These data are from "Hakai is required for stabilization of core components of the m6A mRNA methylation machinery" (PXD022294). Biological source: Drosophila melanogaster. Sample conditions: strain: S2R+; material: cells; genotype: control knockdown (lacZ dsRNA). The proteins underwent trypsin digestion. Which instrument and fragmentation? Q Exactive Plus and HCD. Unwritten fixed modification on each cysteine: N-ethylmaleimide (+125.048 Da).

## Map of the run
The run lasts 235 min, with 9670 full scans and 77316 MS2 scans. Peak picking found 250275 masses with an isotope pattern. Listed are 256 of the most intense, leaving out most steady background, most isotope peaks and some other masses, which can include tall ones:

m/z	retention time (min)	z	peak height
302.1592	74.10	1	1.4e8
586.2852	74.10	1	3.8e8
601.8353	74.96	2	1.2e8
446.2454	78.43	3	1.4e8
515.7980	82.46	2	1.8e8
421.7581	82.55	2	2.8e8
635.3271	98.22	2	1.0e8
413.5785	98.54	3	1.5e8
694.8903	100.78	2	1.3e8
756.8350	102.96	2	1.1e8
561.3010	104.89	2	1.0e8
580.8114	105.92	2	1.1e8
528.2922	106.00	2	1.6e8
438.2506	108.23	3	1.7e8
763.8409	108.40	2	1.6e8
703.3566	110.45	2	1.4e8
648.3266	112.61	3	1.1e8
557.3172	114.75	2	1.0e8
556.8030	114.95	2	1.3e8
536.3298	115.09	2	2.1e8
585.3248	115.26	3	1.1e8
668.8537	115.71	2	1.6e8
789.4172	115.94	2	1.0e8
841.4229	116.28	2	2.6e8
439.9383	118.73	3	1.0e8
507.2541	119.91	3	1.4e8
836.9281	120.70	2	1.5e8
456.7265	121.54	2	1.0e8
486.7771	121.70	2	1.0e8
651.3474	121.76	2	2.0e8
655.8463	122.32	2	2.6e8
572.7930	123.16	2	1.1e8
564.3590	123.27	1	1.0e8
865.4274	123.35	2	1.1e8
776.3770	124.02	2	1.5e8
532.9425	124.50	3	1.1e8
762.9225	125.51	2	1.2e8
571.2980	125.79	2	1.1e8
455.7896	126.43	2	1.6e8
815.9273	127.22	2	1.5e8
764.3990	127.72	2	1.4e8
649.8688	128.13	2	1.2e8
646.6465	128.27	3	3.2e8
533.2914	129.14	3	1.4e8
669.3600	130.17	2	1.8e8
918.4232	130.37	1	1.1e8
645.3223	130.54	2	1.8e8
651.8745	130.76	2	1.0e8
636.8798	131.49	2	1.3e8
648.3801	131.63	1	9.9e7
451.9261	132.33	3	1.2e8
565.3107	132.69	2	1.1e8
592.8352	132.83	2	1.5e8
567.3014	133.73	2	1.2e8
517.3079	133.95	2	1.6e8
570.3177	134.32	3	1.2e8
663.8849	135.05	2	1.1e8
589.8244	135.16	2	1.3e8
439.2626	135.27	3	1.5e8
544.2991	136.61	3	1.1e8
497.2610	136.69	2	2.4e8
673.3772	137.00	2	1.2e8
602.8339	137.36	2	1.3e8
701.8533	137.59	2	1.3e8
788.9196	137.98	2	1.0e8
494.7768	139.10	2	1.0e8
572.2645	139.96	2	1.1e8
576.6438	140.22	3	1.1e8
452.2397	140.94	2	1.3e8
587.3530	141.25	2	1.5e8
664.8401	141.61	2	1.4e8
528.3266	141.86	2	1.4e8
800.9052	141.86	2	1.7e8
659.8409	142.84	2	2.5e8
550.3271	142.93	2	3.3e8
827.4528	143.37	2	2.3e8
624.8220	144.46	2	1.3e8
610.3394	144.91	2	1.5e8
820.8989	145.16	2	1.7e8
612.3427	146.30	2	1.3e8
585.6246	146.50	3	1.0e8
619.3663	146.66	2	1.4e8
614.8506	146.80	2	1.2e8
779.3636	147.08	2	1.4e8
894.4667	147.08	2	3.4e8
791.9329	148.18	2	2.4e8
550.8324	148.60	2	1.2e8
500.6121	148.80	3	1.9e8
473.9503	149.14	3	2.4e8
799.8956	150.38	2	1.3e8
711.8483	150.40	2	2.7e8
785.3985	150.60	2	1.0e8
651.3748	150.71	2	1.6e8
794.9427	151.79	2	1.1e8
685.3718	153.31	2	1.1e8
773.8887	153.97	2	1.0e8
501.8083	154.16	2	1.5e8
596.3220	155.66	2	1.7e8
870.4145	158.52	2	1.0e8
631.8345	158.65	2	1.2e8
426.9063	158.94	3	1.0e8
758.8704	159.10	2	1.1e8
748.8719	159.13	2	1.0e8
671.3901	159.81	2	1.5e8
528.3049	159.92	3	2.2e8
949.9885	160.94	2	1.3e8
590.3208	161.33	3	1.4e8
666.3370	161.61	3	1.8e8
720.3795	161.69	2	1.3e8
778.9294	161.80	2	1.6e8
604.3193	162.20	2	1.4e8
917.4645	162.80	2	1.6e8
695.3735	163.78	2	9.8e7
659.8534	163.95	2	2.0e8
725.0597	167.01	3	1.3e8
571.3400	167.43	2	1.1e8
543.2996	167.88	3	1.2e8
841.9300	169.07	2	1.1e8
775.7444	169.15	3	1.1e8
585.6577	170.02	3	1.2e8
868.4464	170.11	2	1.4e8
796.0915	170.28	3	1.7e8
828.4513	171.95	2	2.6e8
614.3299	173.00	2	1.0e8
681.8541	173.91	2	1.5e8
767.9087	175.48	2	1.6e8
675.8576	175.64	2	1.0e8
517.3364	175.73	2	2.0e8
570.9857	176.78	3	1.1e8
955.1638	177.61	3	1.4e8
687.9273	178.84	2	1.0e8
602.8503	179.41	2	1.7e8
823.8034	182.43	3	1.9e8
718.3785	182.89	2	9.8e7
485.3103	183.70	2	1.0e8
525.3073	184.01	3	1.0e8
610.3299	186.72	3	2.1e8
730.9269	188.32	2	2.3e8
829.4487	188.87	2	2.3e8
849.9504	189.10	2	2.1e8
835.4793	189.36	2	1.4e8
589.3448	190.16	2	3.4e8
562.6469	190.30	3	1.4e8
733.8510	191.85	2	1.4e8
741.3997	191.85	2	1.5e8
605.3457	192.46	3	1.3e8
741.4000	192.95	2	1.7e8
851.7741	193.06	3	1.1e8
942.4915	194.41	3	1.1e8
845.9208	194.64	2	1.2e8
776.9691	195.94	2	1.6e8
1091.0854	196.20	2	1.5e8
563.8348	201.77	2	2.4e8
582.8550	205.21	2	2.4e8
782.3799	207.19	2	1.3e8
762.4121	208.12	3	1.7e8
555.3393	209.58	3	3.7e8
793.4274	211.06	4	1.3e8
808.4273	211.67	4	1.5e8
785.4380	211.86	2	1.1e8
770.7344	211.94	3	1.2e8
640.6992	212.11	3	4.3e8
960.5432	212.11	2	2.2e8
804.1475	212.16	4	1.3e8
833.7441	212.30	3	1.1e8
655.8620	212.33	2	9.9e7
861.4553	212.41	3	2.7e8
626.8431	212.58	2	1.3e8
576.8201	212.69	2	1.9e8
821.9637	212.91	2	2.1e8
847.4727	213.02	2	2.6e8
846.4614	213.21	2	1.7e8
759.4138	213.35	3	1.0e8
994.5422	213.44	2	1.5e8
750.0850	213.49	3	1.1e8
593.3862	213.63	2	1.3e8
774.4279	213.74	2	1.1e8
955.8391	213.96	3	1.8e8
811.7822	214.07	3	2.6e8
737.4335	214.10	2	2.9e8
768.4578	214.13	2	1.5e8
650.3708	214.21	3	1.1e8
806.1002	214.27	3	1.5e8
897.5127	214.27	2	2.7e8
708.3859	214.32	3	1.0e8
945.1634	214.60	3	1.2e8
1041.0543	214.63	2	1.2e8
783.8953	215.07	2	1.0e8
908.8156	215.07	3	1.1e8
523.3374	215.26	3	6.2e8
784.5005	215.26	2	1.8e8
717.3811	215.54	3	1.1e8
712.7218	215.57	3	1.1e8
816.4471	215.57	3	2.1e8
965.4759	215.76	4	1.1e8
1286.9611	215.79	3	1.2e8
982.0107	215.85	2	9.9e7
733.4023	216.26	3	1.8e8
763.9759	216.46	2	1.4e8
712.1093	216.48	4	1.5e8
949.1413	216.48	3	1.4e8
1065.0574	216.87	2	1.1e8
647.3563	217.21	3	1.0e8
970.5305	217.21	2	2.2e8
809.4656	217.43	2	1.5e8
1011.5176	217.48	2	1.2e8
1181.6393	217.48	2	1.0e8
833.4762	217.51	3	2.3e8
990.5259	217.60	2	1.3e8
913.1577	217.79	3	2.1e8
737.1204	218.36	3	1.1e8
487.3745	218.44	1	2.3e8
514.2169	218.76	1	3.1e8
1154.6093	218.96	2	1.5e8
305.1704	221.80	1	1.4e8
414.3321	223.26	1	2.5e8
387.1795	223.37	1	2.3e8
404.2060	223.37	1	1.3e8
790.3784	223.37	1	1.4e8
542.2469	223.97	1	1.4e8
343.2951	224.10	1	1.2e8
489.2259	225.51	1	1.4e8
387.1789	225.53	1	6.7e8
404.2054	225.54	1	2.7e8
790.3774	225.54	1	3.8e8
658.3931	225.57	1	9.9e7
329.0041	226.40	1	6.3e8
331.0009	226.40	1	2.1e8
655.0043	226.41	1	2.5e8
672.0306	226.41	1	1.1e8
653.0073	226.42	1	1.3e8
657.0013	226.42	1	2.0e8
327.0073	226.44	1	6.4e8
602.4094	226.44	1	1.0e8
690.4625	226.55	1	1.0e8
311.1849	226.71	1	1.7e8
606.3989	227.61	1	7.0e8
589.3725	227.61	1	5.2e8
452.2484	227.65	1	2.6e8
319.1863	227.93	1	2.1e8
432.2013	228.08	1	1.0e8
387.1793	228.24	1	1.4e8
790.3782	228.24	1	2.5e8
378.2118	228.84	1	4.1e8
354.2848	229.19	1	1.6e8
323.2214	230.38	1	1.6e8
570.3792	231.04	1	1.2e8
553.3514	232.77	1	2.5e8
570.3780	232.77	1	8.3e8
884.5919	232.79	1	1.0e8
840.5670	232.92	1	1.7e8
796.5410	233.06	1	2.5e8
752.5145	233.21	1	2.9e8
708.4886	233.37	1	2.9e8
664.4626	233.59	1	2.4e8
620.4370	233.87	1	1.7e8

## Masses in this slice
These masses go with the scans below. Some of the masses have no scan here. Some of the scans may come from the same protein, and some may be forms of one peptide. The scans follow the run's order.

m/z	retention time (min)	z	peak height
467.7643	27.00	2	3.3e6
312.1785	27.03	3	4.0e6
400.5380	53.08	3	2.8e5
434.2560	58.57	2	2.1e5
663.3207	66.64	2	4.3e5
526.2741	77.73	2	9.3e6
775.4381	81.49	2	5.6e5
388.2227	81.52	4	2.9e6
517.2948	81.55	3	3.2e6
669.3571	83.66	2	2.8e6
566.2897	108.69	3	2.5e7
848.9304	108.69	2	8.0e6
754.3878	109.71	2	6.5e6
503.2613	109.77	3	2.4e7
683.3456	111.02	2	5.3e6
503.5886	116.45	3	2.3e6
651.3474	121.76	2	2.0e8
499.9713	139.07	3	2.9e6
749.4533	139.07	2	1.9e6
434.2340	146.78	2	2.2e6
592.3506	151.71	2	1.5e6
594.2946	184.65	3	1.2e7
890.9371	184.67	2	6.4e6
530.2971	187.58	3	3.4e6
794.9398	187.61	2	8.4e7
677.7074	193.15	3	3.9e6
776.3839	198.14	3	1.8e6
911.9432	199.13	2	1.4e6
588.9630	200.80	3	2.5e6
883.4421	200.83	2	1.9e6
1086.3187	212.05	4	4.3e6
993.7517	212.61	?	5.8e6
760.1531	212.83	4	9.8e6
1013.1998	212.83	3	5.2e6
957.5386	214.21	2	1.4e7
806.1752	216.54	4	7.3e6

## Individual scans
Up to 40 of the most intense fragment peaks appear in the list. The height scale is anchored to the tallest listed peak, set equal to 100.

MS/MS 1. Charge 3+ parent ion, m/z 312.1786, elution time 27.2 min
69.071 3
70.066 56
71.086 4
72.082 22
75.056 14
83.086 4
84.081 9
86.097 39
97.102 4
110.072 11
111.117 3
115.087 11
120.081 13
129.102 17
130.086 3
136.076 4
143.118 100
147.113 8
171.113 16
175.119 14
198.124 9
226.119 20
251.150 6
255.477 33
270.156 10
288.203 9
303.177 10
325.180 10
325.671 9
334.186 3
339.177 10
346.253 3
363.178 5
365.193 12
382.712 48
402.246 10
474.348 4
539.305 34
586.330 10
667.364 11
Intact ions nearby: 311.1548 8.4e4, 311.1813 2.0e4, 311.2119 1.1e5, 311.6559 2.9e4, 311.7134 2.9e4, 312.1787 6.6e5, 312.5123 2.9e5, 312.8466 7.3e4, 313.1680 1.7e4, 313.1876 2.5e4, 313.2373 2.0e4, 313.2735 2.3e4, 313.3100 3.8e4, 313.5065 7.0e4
Candidates, best first:
* GIPQHVQR (near certain)
Annotated peaks: 143.12: a2 | 70.07: imm. P | 382.71: y6++ | 86.10: imm. L/I | 539.31: y4 | 255.48: y6+++ | 72.08: imm. V | 226.12: int(PQ) | 171.11: b2 | 175.12: y1 | 365.19: int(QHV) | 667.36: y5 | 110.07: imm. H | 303.18: y2 | 270.16: y4++ | 402.25: y3 | 198.12: int(PQ-CO) | 325.67: y5-NH3++ | 363.18: int(PQH) | 334.19: y5++

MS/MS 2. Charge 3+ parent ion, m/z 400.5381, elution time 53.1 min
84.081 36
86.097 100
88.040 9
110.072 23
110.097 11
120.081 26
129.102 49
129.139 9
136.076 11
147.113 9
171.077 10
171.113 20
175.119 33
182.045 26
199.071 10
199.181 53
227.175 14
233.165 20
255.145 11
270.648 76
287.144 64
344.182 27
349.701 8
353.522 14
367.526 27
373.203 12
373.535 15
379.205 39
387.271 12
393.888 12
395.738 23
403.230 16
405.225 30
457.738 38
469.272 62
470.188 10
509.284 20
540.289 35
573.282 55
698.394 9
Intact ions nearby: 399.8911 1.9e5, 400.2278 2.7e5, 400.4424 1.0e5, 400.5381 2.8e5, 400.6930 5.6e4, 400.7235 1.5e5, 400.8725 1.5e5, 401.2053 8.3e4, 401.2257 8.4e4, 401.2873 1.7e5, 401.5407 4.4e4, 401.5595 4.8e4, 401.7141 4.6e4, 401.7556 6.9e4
Candidates, best first:
* DM(+15.99)FSRPFRK (toss-up)
Annotated peaks: 469.27: y7++ | 129.10: y1-H2O | 379.21: p-CH4SO+++ | 84.08: imm. K-NH3 | 120.08: imm. F | 395.74: y6++ | 199.07: b2-CH4SO | 88.04: a1 | 147.11: y1

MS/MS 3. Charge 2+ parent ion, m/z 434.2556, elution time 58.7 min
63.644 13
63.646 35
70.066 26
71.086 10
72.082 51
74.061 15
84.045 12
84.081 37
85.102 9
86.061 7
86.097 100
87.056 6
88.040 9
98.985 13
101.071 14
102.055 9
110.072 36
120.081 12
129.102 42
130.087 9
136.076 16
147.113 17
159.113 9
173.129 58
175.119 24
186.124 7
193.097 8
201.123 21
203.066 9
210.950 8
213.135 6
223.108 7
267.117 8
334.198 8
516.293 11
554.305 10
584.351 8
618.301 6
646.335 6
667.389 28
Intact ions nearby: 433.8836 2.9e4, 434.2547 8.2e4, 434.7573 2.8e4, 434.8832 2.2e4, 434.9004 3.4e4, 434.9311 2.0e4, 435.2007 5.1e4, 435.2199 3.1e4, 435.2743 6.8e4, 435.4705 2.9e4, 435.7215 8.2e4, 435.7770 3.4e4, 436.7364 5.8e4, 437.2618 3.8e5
Candidates, best first:
* TVLEHLR (long shot)
Annotated peaks: 86.10: imm. L/I | 173.13: a2 | 72.08: imm. V | 110.07: imm. H | 667.39: y5 | 175.12: y1 | 201.12: b2 | 74.06: a1 | 84.05: imm. E-H2O | 554.31: y4 | 102.06: imm. E | 334.20: y5++

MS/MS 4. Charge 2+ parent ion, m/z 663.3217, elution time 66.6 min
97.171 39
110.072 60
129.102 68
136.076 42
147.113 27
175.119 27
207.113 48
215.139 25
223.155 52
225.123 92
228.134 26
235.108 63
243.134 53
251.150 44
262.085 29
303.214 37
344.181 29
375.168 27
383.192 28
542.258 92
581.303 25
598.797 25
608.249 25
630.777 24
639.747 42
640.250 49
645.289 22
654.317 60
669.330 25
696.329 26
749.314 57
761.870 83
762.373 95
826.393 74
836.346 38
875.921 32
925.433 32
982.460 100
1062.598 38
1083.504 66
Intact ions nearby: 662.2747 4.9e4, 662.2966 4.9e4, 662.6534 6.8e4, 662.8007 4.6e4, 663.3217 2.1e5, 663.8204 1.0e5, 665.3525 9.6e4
Candidates, best first:
* (+42.01)-SLTGTQDYDRK (near certain)
Annotated peaks: 982.46: y8 | 542.26: y9++ | 225.12: b2-H2O | 129.10: y1-H2O | 1083.50: y9 | 654.32: p-H2O++ | 243.13: b2 | 136.08: imm. Y | 303.21: y2 | 925.43: y7 | 344.18: b3 | 383.19: b4-H2O | 147.11: y1 | 696.33: y5 | 215.14: a2 | 598.80: y10++ | 581.30: y4

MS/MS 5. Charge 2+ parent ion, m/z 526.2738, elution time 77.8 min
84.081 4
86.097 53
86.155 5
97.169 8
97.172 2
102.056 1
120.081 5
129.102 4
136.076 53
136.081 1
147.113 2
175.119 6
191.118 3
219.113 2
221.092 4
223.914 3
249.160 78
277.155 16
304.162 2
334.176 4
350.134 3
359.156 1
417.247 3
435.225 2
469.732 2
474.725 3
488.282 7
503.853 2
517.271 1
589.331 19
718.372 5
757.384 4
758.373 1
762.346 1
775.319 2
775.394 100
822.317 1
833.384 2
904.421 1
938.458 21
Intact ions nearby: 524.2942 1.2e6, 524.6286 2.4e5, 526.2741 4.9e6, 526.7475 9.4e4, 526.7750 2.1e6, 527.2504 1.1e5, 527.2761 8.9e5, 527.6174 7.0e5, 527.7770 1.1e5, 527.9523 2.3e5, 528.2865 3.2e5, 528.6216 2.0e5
Candidates, best first:
* LYGETAIER (near certain)
Annotated peaks: 775.39: y7 | 249.16: a2 | 136.08: imm. Y | 86.10: imm. L/I | 938.46: y8 | 589.33: y5 | 277.16: b2 | 488.28: y4 | 175.12: y1 | 718.37: y6 | 334.18: b3 | 757.38: y7-H2O | 221.09: int(YG) | 350.13: int(YGE) | 417.25: y3 | 469.73: y8++ | 304.16: y2 | 102.06: imm. E | 359.16: int(GETA) | 517.27: p-H2O++ | 758.37: y7-NH3

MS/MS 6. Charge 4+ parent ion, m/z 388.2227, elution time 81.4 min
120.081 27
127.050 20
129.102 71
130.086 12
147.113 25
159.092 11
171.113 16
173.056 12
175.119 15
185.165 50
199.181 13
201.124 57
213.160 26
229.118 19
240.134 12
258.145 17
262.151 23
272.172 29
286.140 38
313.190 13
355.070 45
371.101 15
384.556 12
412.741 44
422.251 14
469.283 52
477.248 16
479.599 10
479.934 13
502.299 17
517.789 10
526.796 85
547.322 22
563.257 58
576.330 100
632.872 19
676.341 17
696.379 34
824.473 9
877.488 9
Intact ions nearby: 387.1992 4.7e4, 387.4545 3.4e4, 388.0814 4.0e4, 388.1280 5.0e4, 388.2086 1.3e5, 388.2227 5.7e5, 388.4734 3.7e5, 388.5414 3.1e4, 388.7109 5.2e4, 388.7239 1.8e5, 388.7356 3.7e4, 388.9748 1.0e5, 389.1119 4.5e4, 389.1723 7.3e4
Candidates, best first:
* IGDIVDIKGHGAVQK (near certain)
Annotated peaks: 576.33: y11++ | 526.80: y10++ | 129.10: y1-H2O | 201.12: int(DI-CO) | 469.28: y9++ | 185.17: int(IV-CO) | 412.74: y8++ | 286.14: b3 | 696.38: y7 | 213.16: int(IV) | 147.11: y1 | 229.12: int(DI) | 632.87: y12++ | 258.15: a3 | 502.30: y5 | 171.11: b2 | 422.25: y12+++ | 313.19: y9+++ | 479.93: y14+++ iso1 | 173.06: int(GD) | 384.56: y11+++ | 130.09: y1-NH3 | 517.79: y10-H2O++ | 479.60: y14+++ | 824.47: y8

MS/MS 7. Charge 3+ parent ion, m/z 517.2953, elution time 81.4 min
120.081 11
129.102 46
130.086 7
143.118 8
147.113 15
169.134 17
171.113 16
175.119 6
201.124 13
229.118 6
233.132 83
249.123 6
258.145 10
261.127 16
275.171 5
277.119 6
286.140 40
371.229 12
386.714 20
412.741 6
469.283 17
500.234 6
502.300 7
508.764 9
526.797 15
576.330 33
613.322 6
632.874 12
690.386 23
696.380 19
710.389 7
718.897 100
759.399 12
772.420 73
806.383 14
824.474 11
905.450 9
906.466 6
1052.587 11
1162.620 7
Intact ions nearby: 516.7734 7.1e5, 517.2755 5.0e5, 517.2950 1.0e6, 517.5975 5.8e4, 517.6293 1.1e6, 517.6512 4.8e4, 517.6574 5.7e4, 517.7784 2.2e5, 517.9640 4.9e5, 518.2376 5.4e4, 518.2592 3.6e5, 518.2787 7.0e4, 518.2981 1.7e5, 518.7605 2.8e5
The same neutral mass as scan 6, in a different charge state and at about the same time. Shared peaks include scan 6's y5, y7, y8, y8++, y9++, y10++, y11++ and y12++.
Candidates, best first:
* IGDIVDIKGHGAVQK (near certain)
Annotated peaks: 718.90: y14++ | 129.10: y1-H2O | 286.14: b3 | 576.33: y11++ | 690.39: y13++ | 696.38: y7 | 469.28: y9++ | 171.11: b2 | 147.11: y1 | 526.80: y10++ | 201.12: int(DI-CO) | 632.87: y12++ | 824.47: y8 | 1052.59: y10 | 258.15: a3 | 143.12: a2 | 502.30: y5 | 710.39: y14-NH3++ | 130.09: y1-NH3 | 613.32: b6 | 412.74: y8++ | 229.12: int(DI) | 275.17: y2

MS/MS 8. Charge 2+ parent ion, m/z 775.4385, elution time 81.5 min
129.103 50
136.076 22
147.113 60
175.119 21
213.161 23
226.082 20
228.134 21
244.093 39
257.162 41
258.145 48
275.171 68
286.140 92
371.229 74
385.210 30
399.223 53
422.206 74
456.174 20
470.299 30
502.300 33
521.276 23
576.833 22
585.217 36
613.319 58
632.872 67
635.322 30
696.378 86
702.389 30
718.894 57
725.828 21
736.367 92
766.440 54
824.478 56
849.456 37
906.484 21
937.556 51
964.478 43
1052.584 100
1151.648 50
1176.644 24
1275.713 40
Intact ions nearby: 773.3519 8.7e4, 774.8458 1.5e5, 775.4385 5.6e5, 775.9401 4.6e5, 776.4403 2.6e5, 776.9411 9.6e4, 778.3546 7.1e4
Same neutral mass as scan 6, in a different charge state and at about the same time. The peaks in common include that scan's b3, y1, y5, y7, y8 and y12++.
Candidates, best first:
* IGDIVDIKGHGAVQK (near certain)
Annotated peaks: 1052.58: y10 | 286.14: b3 | 696.38: y7 | 371.23: a4 | 275.17: y2 | 632.87: y12++ | 147.11: y1 | 613.32: b6 | 718.89: y14++ | 824.48: y8 | 766.44: p-H2O++ | 399.22: b4 | 937.56: y9 | 129.10: y1-H2O | 1151.65: y11 | 258.15: a3 | 257.16: y2-H2O | 1275.71: b13 | 502.30: y5 | 702.39: b14++ | 385.21: int(GDIV) | 1176.64: b12 | 213.16: int(IV) | 228.13: int(VQ)

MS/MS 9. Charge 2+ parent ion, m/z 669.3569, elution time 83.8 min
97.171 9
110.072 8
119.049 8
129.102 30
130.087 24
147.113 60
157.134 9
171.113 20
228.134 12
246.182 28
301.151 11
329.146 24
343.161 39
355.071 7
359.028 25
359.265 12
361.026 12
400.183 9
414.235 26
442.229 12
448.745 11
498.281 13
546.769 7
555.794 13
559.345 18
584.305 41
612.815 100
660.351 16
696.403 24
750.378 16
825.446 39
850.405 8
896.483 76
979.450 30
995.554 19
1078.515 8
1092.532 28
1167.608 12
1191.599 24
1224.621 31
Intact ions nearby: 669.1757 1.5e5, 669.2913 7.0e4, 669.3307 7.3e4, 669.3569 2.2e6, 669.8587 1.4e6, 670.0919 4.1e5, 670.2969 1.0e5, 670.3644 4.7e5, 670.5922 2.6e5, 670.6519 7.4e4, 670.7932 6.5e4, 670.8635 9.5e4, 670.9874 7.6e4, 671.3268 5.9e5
Candidates, best first: not identified

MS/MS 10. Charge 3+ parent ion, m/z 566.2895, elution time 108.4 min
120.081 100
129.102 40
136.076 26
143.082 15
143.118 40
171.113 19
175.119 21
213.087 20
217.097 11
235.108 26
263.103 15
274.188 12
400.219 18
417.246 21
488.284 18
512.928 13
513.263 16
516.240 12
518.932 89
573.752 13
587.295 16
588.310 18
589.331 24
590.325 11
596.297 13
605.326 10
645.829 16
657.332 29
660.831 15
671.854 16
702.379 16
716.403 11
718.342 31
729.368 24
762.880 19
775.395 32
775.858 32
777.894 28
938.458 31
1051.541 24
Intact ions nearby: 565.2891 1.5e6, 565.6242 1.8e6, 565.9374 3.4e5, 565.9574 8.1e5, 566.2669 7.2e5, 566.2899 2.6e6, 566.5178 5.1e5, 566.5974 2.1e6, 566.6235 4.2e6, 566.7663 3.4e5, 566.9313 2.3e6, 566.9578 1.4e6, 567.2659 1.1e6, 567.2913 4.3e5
Against scan 5, the neutral mass is about 645.31 Da heavier. The peaks in common include scan 5's y1, y3, y4, y5, y7 and y8.
Candidates, best first:
* AAPDYKLYGETAIER (near certain)
Annotated peaks: 518.93: y13+++ | 775.40: y7 | 938.46: y8 | 777.89: y13++ | 136.08: imm. Y | 729.37: y12++ | 1051.54: y9 | 589.33: y5 | 417.25: y3 | 175.12: y1 | 400.22: y3-NH3 | 488.28: y4 | 671.85: y11++ | 143.08: b2 | 590.33: y10++

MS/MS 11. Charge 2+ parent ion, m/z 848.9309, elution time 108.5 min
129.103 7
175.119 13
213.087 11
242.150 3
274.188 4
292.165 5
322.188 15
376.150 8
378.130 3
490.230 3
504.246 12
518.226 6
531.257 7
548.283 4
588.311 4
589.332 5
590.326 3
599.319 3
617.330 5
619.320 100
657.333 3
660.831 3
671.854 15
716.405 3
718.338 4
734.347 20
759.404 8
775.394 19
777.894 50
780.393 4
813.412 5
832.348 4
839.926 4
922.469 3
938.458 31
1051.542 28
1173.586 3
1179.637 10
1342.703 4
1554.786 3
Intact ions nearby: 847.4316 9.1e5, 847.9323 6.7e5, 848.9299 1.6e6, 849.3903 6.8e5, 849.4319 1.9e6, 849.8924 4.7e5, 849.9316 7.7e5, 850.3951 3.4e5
The same neutral mass as scan 10, in a different charge state and at about the same time. Shared peaks include that scan's y1, y5, y7, y8, y9, y10++, y11++ and y13++.
Candidates, best first:
* AAPDYKLYGETAIER (near certain)
Annotated peaks: 777.89: y13++ | 938.46: y8 | 1051.54: y9 | 775.39: y7 | 671.85: y11++ | 175.12: y1 | 504.25: int(PDYK) | 213.09: int(PD) | 1179.64: y10 | 376.15: int(PDY) | 759.40: b7 | 518.23: b5 | 813.41: y14++ | 292.17: int(YK) | 617.33: int(PDYKL) | 589.33: y5 | 780.39: int(PDYKLY) | 839.93: p-H2O++ | 1342.70: y11 | 590.33: y10++ | 1554.79: y13 | 490.23: a5 | 922.47: b8

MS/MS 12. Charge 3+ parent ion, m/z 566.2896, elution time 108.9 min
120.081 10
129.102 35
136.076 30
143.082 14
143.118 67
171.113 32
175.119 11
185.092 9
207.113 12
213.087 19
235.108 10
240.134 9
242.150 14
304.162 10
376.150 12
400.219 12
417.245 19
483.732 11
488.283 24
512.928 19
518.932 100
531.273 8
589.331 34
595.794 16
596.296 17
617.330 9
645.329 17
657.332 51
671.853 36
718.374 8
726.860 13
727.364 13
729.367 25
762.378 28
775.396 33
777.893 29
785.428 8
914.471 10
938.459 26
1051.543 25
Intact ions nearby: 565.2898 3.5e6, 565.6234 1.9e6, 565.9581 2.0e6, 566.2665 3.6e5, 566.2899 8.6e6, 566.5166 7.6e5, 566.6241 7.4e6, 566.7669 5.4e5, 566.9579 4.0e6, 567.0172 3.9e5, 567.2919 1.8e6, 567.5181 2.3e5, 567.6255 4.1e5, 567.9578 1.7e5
The same neutral mass as scan 11, at another charge and at about the same time. Shared peaks include scan 11's y1, y5, y7, y8, y9, y11++ and y13++.
Candidates, best first:
* AAPDYKLYGETAIER (near certain)
Annotated peaks: 518.93: y13+++ | 671.85: y11++ | 589.33: y5 | 775.40: y7 | 136.08: imm. Y | 777.89: y13++ | 938.46: y8 | 1051.54: y9 | 729.37: y12++ | 488.28: y4 | 417.25: y3 | 213.09: int(PD) | 143.08: b2 | 376.15: int(PDY) | 400.22: y3-NH3 | 175.12: y1 | 304.16: y2 | 185.09: int(PD-CO) | 617.33: int(PDYKL) | 240.13: b3 | 718.37: y6

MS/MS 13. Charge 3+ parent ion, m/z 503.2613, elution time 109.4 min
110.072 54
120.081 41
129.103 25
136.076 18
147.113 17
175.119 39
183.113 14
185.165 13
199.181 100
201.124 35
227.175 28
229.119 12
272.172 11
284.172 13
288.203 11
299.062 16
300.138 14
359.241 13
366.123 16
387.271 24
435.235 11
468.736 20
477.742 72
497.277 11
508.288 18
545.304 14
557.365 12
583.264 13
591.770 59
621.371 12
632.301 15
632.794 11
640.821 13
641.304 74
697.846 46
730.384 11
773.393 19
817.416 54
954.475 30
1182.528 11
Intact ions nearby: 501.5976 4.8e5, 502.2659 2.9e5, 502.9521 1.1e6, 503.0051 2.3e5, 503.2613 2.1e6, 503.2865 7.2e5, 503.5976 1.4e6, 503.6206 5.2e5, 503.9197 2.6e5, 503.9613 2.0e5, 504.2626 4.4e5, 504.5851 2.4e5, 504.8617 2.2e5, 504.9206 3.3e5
Candidates, best first:
* LLVCHSNNDVLR (near certain)
Annotated peaks: 199.18: a2 | 641.30: y10++ | 477.74: y8++ | 591.77: y9++ | 110.07: imm. H | 817.42: y7 | 697.85: y11++ | 175.12: y1 | 954.48: y8 | 227.18: b2 | 387.27: y3 | 468.74: y8-H2O++ | 366.12: int(CH) | 632.30: y10-H2O++ | 288.20: y2 | 730.38: y6 | 632.79: y10-NH3++ | 1182.53: y9

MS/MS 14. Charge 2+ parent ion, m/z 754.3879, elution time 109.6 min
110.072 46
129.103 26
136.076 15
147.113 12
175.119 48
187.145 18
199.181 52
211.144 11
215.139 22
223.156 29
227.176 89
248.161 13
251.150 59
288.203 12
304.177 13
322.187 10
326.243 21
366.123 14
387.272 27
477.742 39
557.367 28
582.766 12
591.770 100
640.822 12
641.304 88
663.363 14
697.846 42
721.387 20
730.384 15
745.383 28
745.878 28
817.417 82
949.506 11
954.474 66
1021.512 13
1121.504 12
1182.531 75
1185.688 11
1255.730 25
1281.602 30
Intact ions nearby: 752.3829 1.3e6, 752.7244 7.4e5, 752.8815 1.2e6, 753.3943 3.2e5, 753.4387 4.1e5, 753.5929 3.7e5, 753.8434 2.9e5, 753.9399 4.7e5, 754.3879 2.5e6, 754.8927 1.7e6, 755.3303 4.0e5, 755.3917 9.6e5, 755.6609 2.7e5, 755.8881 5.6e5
The same neutral mass as scan 13, in a different charge state and at about the same time. The peaks in common include scan 13's y6, y7, y8, y8++, y9, y9++, y10++ and y11++.
Candidates, best first:
* LLVCHSNNDVLR (near certain)
Annotated peaks: 591.77: y9++ | 227.18: b2 | 641.30: y10++ | 817.42: y7 | 1182.53: y9 | 954.47: y8 | 199.18: a2 | 175.12: y1 | 110.07: imm. H | 697.85: y11++ | 477.74: y8++ | 1281.60: y10 | 745.88: p-NH3++ | 745.38: p-H2O++ | 387.27: y3 | 326.24: b3 | 730.38: y6 | 366.12: int(CH) | 1121.50: b9 | 288.20: y2 | 582.77: y9-H2O++

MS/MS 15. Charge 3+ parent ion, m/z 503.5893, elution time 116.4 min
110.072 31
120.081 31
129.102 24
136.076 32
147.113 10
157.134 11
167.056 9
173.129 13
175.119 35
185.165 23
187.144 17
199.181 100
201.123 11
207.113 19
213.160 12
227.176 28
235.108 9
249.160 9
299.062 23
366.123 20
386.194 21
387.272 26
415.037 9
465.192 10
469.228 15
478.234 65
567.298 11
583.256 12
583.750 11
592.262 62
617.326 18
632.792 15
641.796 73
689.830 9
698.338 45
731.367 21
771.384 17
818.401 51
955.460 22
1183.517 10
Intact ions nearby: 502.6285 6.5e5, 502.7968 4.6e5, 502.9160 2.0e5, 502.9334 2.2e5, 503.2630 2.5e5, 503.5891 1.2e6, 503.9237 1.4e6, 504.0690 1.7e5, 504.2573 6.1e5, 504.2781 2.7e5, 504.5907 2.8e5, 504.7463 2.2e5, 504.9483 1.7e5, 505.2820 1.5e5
Compared with scan 13, the neutral mass is about 0.98 Da heavier. Shared peaks include scan 13's b2, y1 and y3. Moved by the same mass, divided by the ion's charge: that scan's y6 to 731.37, y7 to 818.40, y8 to 955.46, y8++ to 478.23, y9 to 1183.52.
Candidates, best first:
* LLVCHSNN(+0.98)DVLR (very likely)
Annotated peaks: 199.18: a2 | 641.80: y10++ | 478.23: y8++ | 592.26: y9++ | 818.40: y7 | 698.34: y11++ | 175.12: y1 | 110.07: imm. H | 227.18: b2 | 387.27: y3 | 185.17: int(LV-CO) | 955.46: y8 | 731.37: y6 | 366.12: int(CH) | 617.33: y5 | 632.79: y10-H2O++ | 469.23: y8-H2O++ | 583.26: y9-H2O++ | 213.16: int(LV) | 583.75: y9-NH3++ | 465.19: int(VCH) | 1183.52: y9 | 689.83: y11-NH3++

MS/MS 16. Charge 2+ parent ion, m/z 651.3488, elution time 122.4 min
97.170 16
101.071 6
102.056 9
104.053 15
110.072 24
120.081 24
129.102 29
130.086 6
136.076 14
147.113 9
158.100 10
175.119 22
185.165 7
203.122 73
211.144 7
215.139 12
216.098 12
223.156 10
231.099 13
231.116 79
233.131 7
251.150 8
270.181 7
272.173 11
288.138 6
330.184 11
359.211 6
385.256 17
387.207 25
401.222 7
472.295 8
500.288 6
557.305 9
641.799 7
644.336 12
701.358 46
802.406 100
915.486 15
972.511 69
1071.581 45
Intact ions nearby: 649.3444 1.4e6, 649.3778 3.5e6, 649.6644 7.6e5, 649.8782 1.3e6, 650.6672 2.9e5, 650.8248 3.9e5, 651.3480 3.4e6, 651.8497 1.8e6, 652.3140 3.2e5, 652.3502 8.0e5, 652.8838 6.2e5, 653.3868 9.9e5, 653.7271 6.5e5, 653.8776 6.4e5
Candidates, best first: unknown

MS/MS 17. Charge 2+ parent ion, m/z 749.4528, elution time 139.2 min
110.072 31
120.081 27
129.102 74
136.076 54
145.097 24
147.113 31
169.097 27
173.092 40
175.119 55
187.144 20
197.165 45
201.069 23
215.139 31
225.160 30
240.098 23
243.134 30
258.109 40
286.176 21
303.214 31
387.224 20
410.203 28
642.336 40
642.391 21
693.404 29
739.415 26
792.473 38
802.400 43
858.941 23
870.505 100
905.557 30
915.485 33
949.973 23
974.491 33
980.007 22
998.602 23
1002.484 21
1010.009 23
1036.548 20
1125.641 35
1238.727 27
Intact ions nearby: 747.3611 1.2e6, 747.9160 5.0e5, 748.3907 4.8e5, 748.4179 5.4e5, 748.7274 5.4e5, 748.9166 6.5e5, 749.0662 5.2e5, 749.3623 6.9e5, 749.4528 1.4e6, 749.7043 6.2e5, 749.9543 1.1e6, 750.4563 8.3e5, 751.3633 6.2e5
Candidates, best first:
* TIATLKPLVGSLER (very likely)
Annotated peaks: 870.51: y8 | 175.12: y1 | 215.14: b2 | 998.60: y9 | 286.18: b3 | 642.39: y12++ | 187.14: a2 | 387.22: b4

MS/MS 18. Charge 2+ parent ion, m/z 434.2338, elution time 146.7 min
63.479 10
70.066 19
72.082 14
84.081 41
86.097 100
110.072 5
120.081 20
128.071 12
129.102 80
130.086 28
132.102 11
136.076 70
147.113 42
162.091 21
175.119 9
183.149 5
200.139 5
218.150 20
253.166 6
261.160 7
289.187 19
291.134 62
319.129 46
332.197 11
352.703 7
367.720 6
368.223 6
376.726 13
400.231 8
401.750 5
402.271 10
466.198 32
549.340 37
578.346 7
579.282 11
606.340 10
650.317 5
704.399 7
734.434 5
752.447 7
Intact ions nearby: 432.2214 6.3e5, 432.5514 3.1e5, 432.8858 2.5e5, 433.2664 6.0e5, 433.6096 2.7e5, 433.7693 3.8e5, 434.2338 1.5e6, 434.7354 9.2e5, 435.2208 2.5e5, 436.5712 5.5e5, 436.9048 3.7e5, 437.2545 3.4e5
Candidates, best first: unidentified

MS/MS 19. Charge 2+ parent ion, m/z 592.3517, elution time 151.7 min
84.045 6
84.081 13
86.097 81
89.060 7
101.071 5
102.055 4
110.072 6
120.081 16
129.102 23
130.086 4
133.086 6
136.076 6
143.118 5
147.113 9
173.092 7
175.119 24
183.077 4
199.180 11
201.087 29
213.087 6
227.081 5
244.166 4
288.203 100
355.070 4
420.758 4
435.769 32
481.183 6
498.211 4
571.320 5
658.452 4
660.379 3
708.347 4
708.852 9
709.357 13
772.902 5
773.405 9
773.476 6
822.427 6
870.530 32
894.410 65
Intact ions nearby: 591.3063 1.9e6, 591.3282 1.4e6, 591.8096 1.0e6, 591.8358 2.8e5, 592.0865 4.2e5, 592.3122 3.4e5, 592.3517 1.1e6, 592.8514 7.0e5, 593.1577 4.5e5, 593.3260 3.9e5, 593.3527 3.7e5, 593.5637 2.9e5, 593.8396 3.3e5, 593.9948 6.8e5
Candidates, best first:
* EALPDVVLTVK (near certain)
Annotated peaks: 86.10: imm. L/I | 435.77: y8++ | 870.53: y8 | 201.09: b2 | 129.10: y1-H2O | 84.08: imm. K-NH3 | 147.11: y1 | 173.09: a2 | 84.05: imm. E-H2O | 773.48: y7 | 130.09: y1-NH3 | 183.08: b2-H2O | 102.06: a1 | 658.45: y6

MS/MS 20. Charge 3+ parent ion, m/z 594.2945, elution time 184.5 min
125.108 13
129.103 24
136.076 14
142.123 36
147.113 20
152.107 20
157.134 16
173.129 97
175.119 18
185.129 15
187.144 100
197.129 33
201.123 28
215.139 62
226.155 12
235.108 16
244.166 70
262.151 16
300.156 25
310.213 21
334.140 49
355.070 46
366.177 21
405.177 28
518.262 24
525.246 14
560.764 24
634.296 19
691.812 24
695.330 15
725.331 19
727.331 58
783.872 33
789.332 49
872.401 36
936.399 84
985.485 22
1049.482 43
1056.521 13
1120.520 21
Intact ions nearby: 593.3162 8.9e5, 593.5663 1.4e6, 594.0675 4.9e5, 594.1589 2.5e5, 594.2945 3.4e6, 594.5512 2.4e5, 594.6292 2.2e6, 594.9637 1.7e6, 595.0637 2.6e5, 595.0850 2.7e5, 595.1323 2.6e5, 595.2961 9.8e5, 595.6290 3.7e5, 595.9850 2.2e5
Candidates, best first:
* LTIADFALFNEM(+15.99)HSR (near certain)
Annotated peaks: 187.14: a2 | 936.40: y7 | 215.14: b2 | 727.33: y12++ | 334.14: int(ADF) | 789.33: y6 | 1049.48: y8 | 872.40: y7-CH4SO | 197.13: b2-H2O | 783.87: y13++ | 405.18: int(ADFA) | 300.16: int(IAD) | 691.81: y11++ | 560.76: y9++ | 985.49: y8-CH4SO | 1120.52: y9 | 310.21: b3-H2O | 725.33: y6-CH4SO | 634.30: y10++ | 175.12: y1 | 262.15: y2 | 157.13: int(IA-CO) | 695.33: y12-CH4SO++ | 185.13: int(IA) | 525.25: y8++ | 1056.52: y9-CH4SO

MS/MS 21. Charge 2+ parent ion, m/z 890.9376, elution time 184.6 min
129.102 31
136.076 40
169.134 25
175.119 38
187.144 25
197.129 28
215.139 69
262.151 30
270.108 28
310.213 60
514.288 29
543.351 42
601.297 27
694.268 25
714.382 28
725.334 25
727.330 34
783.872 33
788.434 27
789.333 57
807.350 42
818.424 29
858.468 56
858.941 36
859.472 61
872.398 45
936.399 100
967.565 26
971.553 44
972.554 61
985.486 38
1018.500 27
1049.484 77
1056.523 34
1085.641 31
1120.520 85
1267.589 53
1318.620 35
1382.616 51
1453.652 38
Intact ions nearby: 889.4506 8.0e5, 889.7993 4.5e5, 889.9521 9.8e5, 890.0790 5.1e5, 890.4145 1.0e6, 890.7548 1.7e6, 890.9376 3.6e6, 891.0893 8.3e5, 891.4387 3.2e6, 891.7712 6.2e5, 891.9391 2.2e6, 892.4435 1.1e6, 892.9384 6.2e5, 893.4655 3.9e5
Same neutral mass as scan 20, in a different charge state and at about the same time. Shared peaks include scan 20's y1, y2, y6, y7, y8, y9, y12++ and y13++.
Candidates, best first:
* LTIADFALFNEM(+15.99)HSR (near certain)
Annotated peaks: 936.40: y7 | 1120.52: y9 | 1049.48: y8 | 215.14: b2 | 310.21: b3-H2O | 789.33: y6 | 1267.59: y10 | 1382.62: y11 | 872.40: y7-CH4SO | 1453.65: y12 | 985.49: y8-CH4SO | 175.12: y1 | 858.94: p-CH4SO++ | 1318.62: y11-CH4SO | 727.33: y12++ | 1056.52: y9-CH4SO | 783.87: y13++ | 262.15: y2 | 514.29: b5 | 714.38: b7-H2O | 197.13: b2-H2O | 187.14: a2 | 725.33: y6-CH4SO

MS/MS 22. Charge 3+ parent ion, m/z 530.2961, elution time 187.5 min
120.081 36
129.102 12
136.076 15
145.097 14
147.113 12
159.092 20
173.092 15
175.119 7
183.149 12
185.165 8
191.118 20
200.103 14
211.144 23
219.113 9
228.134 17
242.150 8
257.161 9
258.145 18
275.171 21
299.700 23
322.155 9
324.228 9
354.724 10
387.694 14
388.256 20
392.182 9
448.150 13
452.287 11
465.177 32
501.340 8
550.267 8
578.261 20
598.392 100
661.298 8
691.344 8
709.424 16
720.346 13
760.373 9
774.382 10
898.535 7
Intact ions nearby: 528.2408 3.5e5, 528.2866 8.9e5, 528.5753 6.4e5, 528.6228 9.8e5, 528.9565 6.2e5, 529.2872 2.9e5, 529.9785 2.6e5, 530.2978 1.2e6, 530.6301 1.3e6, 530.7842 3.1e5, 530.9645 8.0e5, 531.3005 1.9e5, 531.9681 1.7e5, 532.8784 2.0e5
Candidates, best first:
* WYDLITAQPLIQK (near certain)
Annotated peaks: 598.39: y5 | 465.18: b3 | 211.14: int(PL) | 299.70: y5++ | 275.17: y2 | 388.26: y3 | 159.09: imm. W | 578.26: b4 | 258.15: y2-NH3 | 709.42: y6-NH3 | 173.09: int(TA) | 136.08: imm. Y | 200.10: int(AQ) | 145.10: int(TA-CO) | 147.11: y1 | 183.15: int(PL-CO) | 129.10: y1-H2O | 452.29: int(QPLI) | 774.38: b6-H2O | 257.16: y2-H2O | 324.23: int(PLI) | 392.18: int(YDL) | 322.16: a2 | 242.15: int(IQ) | 501.34: y4 | 550.27: a4 | 691.34: b5 | 898.54: y8

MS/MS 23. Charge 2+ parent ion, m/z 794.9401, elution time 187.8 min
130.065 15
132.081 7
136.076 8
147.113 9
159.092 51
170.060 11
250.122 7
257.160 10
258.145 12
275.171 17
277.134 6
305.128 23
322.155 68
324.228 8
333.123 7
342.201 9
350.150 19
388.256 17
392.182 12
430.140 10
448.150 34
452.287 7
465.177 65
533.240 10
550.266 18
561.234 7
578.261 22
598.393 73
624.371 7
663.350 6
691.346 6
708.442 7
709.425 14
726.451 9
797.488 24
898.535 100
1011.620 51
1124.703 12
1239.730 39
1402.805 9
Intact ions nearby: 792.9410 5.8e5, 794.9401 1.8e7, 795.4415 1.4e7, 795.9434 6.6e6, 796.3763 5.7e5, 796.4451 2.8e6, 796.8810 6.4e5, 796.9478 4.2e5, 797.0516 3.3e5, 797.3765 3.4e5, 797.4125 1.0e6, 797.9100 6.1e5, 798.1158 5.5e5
Same neutral mass as scan 22, at another charge and at about the same time. The peaks in common include scan 22's b3, b4, b5, y1, y2, y3, y5 and y8.
Candidates, best first:
* WYDLITAQPLIQK (near certain)
Annotated peaks: 898.54: y8 | 598.39: y5 | 322.16: a2 | 465.18: b3 | 159.09: imm. W | 1011.62: y9 | 1239.73: y11 | 797.49: y7 | 578.26: b4 | 350.15: b2 | 550.27: a4 | 275.17: y2 | 388.26: y3 | 709.43: y6-NH3 | 258.15: y2-NH3 | 1124.70: y10 | 392.18: int(YDL) | 257.16: y2-H2O | 342.20: int(DLI) | 147.11: y1 | 1402.81: y12 | 726.45: y6 | 136.08: imm. Y | 324.23: int(PLI) | 452.29: int(QPLI) | 663.35: a5 | 691.35: b5

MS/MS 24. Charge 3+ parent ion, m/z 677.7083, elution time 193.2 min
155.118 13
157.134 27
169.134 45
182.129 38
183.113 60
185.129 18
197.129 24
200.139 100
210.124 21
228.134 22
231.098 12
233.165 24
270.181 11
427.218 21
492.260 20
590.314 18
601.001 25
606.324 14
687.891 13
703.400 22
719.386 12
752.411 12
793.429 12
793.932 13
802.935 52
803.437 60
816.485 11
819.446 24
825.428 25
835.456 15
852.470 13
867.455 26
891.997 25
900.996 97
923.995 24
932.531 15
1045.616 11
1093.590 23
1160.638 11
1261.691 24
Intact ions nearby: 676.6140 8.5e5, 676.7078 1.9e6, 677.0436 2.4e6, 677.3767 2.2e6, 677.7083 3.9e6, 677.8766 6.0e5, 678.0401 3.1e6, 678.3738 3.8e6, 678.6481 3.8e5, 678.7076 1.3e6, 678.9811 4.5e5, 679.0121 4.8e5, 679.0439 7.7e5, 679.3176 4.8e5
Candidates, best first:
* ALLNIRPYELENLGM(+15.99)LR (very likely)
Annotated peaks: 157.13: a2 | 867.46: y14++ | 892.00: y15-CH4SO++ | 924.00: y15++ | 492.26: y4 | 185.13: b2 | 835.46: y14-CH4SO++ | 719.39: y6

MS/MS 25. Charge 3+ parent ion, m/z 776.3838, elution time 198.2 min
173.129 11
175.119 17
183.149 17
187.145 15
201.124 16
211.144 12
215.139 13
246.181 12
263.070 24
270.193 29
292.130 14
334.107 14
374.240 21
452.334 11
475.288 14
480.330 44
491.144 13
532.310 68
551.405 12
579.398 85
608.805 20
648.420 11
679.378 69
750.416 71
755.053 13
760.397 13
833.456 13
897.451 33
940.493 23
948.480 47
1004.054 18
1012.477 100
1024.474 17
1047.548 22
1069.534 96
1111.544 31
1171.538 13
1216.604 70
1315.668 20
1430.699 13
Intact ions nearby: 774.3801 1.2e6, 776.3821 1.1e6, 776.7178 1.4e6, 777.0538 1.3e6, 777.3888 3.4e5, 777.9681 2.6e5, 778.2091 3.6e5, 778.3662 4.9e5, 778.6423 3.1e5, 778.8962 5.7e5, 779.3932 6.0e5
Candidates, best first: no reliable match

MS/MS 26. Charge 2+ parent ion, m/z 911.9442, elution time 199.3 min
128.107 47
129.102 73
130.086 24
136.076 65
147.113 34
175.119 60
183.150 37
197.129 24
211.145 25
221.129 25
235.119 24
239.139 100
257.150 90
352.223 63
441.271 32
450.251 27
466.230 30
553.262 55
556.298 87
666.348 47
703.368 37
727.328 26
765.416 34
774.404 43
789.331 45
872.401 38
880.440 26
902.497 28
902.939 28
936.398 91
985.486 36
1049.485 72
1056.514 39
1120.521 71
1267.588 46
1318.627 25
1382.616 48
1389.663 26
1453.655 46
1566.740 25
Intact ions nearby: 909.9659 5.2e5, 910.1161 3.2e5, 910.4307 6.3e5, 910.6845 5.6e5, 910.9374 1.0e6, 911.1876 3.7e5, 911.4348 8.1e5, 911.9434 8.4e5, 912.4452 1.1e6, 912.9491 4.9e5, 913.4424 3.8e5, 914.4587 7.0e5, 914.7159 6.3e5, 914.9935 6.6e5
Compared with scan 20, this peptide measures about 42.01 Da heavier. The peaks in common include that scan's y1, y6, y7, y8, y9 and y12++. Shifted by that mass: that scan's b2 to 257.15.
Candidates, best first:
* (+42.01)-LTIADFALFNEM(+15.99)HSR (very likely)
Annotated peaks: 239.14: b2-H2O | 936.40: y7 | 257.15: b2 | 556.30: b5 | 1049.49: y8 | 1120.52: y9 | 352.22: b3-H2O | 175.12: y1 | 1382.62: y11 | 128.11: a1 | 1267.59: y10 | 1453.66: y12 | 789.33: y6 | 774.40: b7 | 872.40: y7-CH4SO | 703.37: b6 | 985.49: y8-CH4SO | 441.27: b4 | 902.94: p-H2O++ | 727.33: y12++ | 1389.66: y12-CH4SO | 1566.74: y13

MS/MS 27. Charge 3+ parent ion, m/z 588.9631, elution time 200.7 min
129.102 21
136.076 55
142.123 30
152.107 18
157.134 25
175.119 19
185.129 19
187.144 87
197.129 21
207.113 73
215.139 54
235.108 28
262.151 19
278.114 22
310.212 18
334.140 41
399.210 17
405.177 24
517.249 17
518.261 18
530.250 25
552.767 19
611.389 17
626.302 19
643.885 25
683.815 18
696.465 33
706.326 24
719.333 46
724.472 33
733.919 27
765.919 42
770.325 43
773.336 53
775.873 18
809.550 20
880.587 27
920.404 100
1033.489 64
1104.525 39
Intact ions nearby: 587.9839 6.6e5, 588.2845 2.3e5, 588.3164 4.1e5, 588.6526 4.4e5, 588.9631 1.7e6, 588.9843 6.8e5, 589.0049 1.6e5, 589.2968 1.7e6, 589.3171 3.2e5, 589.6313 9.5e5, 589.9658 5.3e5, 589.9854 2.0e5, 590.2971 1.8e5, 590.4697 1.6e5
Relative to scan 21, this peptide measures about 15.99 Da lighter. Recurring here: scan 21's b2, y1 and y2. Shifted by that mass, divided by the ion's charge: that scan's y6 to 773.34, y7 to 920.40, y8 to 1033.49, y9 to 1104.53, y12++ to 719.33.
Candidates, best first:
* LTIADFALFNEMHSR (near certain)
Annotated peaks: 920.40: y7 | 187.14: a2 | 1033.49: y8 | 215.14: b2 | 773.34: y6 | 719.33: y12++ | 334.14: int(ADF) | 1104.53: y9 | 530.25: y4 | 157.13: int(IA-CO) | 405.18: int(ADFA) | 197.13: b2-H2O | 552.77: y9++ | 185.13: int(IA) | 626.30: y10++ | 262.15: y2 | 175.12: y1 | 683.82: y11++ | 310.21: b3-H2O | 775.87: y13++ | 399.21: y3 | 517.25: y8++

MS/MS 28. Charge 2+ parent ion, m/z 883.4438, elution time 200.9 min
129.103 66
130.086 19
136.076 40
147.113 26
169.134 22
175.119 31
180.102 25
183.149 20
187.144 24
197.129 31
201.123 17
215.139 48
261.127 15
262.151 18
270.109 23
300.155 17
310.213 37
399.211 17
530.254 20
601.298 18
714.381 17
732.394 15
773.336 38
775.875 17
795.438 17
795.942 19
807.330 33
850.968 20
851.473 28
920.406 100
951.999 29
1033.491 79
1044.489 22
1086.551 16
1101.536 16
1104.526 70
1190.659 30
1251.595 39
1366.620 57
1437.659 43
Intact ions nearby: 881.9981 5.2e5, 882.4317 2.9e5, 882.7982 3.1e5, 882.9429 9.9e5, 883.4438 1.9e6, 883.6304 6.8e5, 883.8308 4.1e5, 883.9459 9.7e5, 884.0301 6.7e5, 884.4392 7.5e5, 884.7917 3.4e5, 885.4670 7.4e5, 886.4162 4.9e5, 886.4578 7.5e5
Candidates, best first:
* LTIADFALFNEMHSR isolated at M+1 (near certain)
Annotated peaks: 920.41: y7 | 1033.49: y8 | 1104.53: y9 | 1366.62: y11 | 215.14: b2 | 1437.66: y12 | 1251.60: y10 | 773.34: y6 | 310.21: b3-H2O | 175.12: y1 | 197.13: b2-H2O | 187.14: a2 | 530.25: y4 | 262.15: y2 | 775.88: y13++ | 300.16: int(IAD) | 714.38: b7-H2O | 399.21: y3 | 732.39: b7

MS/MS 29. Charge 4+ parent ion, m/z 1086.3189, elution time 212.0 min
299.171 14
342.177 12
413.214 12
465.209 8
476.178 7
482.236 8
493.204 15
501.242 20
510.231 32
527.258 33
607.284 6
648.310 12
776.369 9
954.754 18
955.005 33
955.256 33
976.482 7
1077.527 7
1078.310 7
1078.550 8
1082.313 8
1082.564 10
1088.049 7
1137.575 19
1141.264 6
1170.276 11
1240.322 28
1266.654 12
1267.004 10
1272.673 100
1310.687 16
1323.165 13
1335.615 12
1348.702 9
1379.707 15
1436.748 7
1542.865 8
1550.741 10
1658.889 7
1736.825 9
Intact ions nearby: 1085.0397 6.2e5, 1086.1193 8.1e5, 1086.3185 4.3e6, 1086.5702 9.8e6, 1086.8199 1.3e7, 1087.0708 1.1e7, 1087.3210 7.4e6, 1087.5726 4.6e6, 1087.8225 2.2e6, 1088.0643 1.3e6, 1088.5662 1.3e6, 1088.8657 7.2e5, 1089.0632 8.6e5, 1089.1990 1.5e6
Candidates, best first:
* ANLNNPPISGLATAHLINGTVPVEIVWSKEETSLQFPDNR (very likely)
Annotated peaks: 1272.67: y35+++ | 527.26: b5 | 510.23: b5-NH3 | 1240.32: y34+++ | 501.24: y4 | 1137.58: y19++ | 1310.69: y36+++ | 1379.71: y24++ | 299.17: b3 | 1323.17: y23++ | 413.21: b4 | 648.31: y5 | 1335.62: y11 | 342.18: int(NLN) | 1170.28: y32+++ | 1550.74: y13 | 1736.83: y14 | 776.37: y6 | 1348.70: y37+++ | 1077.53: y9 | 976.48: y8 | 1141.26: y31+++ | 607.28: b6-NH3

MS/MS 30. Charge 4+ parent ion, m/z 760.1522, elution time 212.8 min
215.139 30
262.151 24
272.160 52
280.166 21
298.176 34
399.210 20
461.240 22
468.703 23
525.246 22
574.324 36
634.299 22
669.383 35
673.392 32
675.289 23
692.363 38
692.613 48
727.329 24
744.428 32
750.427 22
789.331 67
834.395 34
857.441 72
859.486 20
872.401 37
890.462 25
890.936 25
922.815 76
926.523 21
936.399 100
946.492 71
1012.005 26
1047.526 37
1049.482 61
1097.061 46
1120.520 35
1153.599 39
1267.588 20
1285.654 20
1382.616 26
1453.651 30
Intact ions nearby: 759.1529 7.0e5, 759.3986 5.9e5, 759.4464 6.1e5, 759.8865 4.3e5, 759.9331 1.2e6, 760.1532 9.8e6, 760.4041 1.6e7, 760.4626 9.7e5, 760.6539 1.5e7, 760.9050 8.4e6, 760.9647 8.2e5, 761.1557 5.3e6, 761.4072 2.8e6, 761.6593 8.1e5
Relative to scan 20, the neutral mass is about 1256.72 Da heavier. The peaks in common include that scan's y2, y6, y7, y8, y8++, y9, y10++ and y12++.
Candidates, best first:
* SIAPVTYLVANKLTIADFALFNEM(+15.99)HSR (near certain)
Annotated peaks: 936.40: y7 | 922.82: y24+++ | 857.44: y22+++ | 946.49: y25+++ | 789.33: y6 | 1049.48: y8 | 272.16: b3 | 692.61: y24++++ iso1 | 1097.06: y19++ | 1153.60: y20++ | 692.36: y24++++ | 1047.53: y18++ | 872.40: y7-CH4SO | 574.32: int(PVTYL) | 1120.52: y9 | 834.40: y14++ | 298.18: int(PVT) | 673.39: int(PVTYLV) | 1453.65: y12 | 215.14: int(LT) | 1382.62: y11 | 1012.01: y17++ | 890.94: y15++ | 890.46: y23+++ | 727.33: y12++ | 262.15: y2 | 468.70: y7++ | 675.29: y5 | 634.30: y10++ | 525.25: y8++ | 461.24: int(PVTY) | 280.17: int(PVT-H2O) | 1285.65: y22++ | 1267.59: y10 | 399.21: y3

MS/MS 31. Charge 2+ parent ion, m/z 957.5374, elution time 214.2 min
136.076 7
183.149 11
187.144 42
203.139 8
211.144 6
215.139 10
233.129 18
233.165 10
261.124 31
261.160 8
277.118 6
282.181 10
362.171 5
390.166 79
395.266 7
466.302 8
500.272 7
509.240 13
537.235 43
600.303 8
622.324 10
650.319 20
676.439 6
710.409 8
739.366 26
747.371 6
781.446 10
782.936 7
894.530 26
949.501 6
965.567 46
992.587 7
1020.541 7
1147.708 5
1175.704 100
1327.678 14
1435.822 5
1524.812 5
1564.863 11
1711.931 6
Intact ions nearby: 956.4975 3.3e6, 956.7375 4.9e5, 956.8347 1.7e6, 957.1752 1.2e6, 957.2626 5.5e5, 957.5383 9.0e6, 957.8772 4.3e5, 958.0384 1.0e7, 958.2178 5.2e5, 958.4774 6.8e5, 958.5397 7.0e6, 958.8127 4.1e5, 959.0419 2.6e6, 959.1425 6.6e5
Candidates, best first:
* KLEEPIALAPIPYEFIA (near certain)
Annotated peaks: 1175.70: b11 | 390.17: int(PYE) | 965.57: b9 | 537.24: int(PYEF) | 261.12: int(PY) | 894.53: b8 | 739.37: y6 | 650.32: int(PYEFI) | 233.13: int(PY-CO) | 183.15: int(PI-CO) | 1564.86: b14 | 233.17: int(FI-CO) | 781.45: b7 | 282.18: int(PIA) | 710.41: b6 | 466.30: int(PIALA) | 600.30: int(PIPYE) | 203.14: y2 | 261.16: int(FI) | 136.08: imm. Y | 1020.54: y9 | 500.27: b4 | 782.94: b14++ | 395.27: int(PIAL) | 211.14: int(PI) | 1711.93: b15 | 277.12: int(EF) | 949.50: y8 | 747.37: int(PIPYEF) | 1147.71: a11 | 1435.82: b13

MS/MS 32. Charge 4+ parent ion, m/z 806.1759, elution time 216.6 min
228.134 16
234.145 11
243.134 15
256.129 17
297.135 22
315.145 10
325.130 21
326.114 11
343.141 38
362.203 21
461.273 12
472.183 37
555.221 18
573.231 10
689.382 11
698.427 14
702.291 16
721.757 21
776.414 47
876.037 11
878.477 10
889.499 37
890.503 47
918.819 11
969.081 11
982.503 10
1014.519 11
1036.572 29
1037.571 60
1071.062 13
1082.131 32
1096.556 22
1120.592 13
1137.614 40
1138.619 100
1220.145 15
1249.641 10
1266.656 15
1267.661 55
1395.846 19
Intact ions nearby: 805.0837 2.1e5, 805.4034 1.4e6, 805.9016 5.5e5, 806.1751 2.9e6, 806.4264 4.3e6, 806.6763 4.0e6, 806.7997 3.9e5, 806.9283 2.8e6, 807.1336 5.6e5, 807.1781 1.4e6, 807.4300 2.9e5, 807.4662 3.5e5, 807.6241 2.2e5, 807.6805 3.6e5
Candidates, best first: not identified

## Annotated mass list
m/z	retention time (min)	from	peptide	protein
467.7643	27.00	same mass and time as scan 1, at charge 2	GIPQHVQR	GluProRS
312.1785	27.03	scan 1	GIPQHVQR	GluProRS
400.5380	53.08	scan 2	DM(+15.99)FSRPFRK (uncertain)	RpL21, if the peptide is right
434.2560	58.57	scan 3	TVLEHLR (only a guess)	cnk, if the peptide is right
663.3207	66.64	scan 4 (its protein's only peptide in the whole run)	(+42.01)-SLTGTQDYDRK	RE01432p (Q9W4B6) (rests on one peptide)
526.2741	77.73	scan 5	LYGETAIER	GluProRS
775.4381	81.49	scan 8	IGDIVDIKGHGAVQK	RpL21
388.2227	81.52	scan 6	IGDIVDIKGHGAVQK	RpL21
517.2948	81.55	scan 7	IGDIVDIKGHGAVQK	RpL21
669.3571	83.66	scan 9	unassigned	-
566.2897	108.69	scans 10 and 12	AAPDYKLYGETAIER	GluProRS
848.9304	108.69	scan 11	AAPDYKLYGETAIER	GluProRS
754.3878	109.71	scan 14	LLVCHSNNDVLR	GluProRS
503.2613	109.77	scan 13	LLVCHSNNDVLR	GluProRS
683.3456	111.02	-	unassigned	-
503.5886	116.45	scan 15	LLVCHSNN(+0.98)DVLR	GluProRS
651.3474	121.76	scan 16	unassigned	-
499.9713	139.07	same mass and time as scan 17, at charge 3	TIATLKPLVGSLER	cnk
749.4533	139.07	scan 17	TIATLKPLVGSLER	cnk
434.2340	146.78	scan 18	unassigned	-
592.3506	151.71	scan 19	EALPDVVLTVK	cnk
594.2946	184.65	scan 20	LTIADFALFNEM(+15.99)HSR	GluProRS
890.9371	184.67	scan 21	LTIADFALFNEM(+15.99)HSR	GluProRS
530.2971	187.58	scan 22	WYDLITAQPLIQK	GluProRS
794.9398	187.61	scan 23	WYDLITAQPLIQK	GluProRS
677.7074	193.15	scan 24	ALLNIRPYELENLGM(+15.99)LR	cnk
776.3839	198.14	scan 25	unassigned	-
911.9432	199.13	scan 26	(+42.01)-LTIADFALFNEM(+15.99)HSR	GluProRS
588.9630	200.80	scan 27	LTIADFALFNEMHSR	GluProRS
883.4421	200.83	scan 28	LTIADFALFNEMHSR isolated at M+1	GluProRS
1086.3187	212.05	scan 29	ANLNNPPISGLATAHLINGTVPVEIVWSKEETSLQFPDNR	GluProRS
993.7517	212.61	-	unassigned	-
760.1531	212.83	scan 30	SIAPVTYLVANKLTIADFALFNEM(+15.99)HSR	GluProRS
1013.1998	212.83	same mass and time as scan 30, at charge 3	SIAPVTYLVANKLTIADFALFNEM(+15.99)HSR	GluProRS
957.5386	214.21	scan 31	KLEEPIALAPIPYEFIA	RpL21
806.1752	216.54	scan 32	unassigned	-

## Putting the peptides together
- Scans 1, 5, 10, 11, 12, 13, 14, 15, 20, 21, 22, 23, 26, 27, 28, 29 and 30: 8 peptides of Bifunctional glutamate/proline--tRNA ligase (GluProRS, P28668). These scans cover residues 7-58, 63-77, 104-130 and 138-158 of its 1714 residues.
- Scans 6, 7, 8 and 31: 2 peptides of Large ribosomal subunit protein eL21 (RpL21, Q9V9M7). These scans cover residues 36-50 and 143-159 of its 159 residues. Scan 2 may belong here too.
- Scans 17, 19 and 24: 3 peptides of Connector enhancer of KSR protein CNK (cnk, Q7KNQ9). These scans cover residues 41-57, 122-135 and 273-283 of its 1557 residues. Scan 3 may belong here too.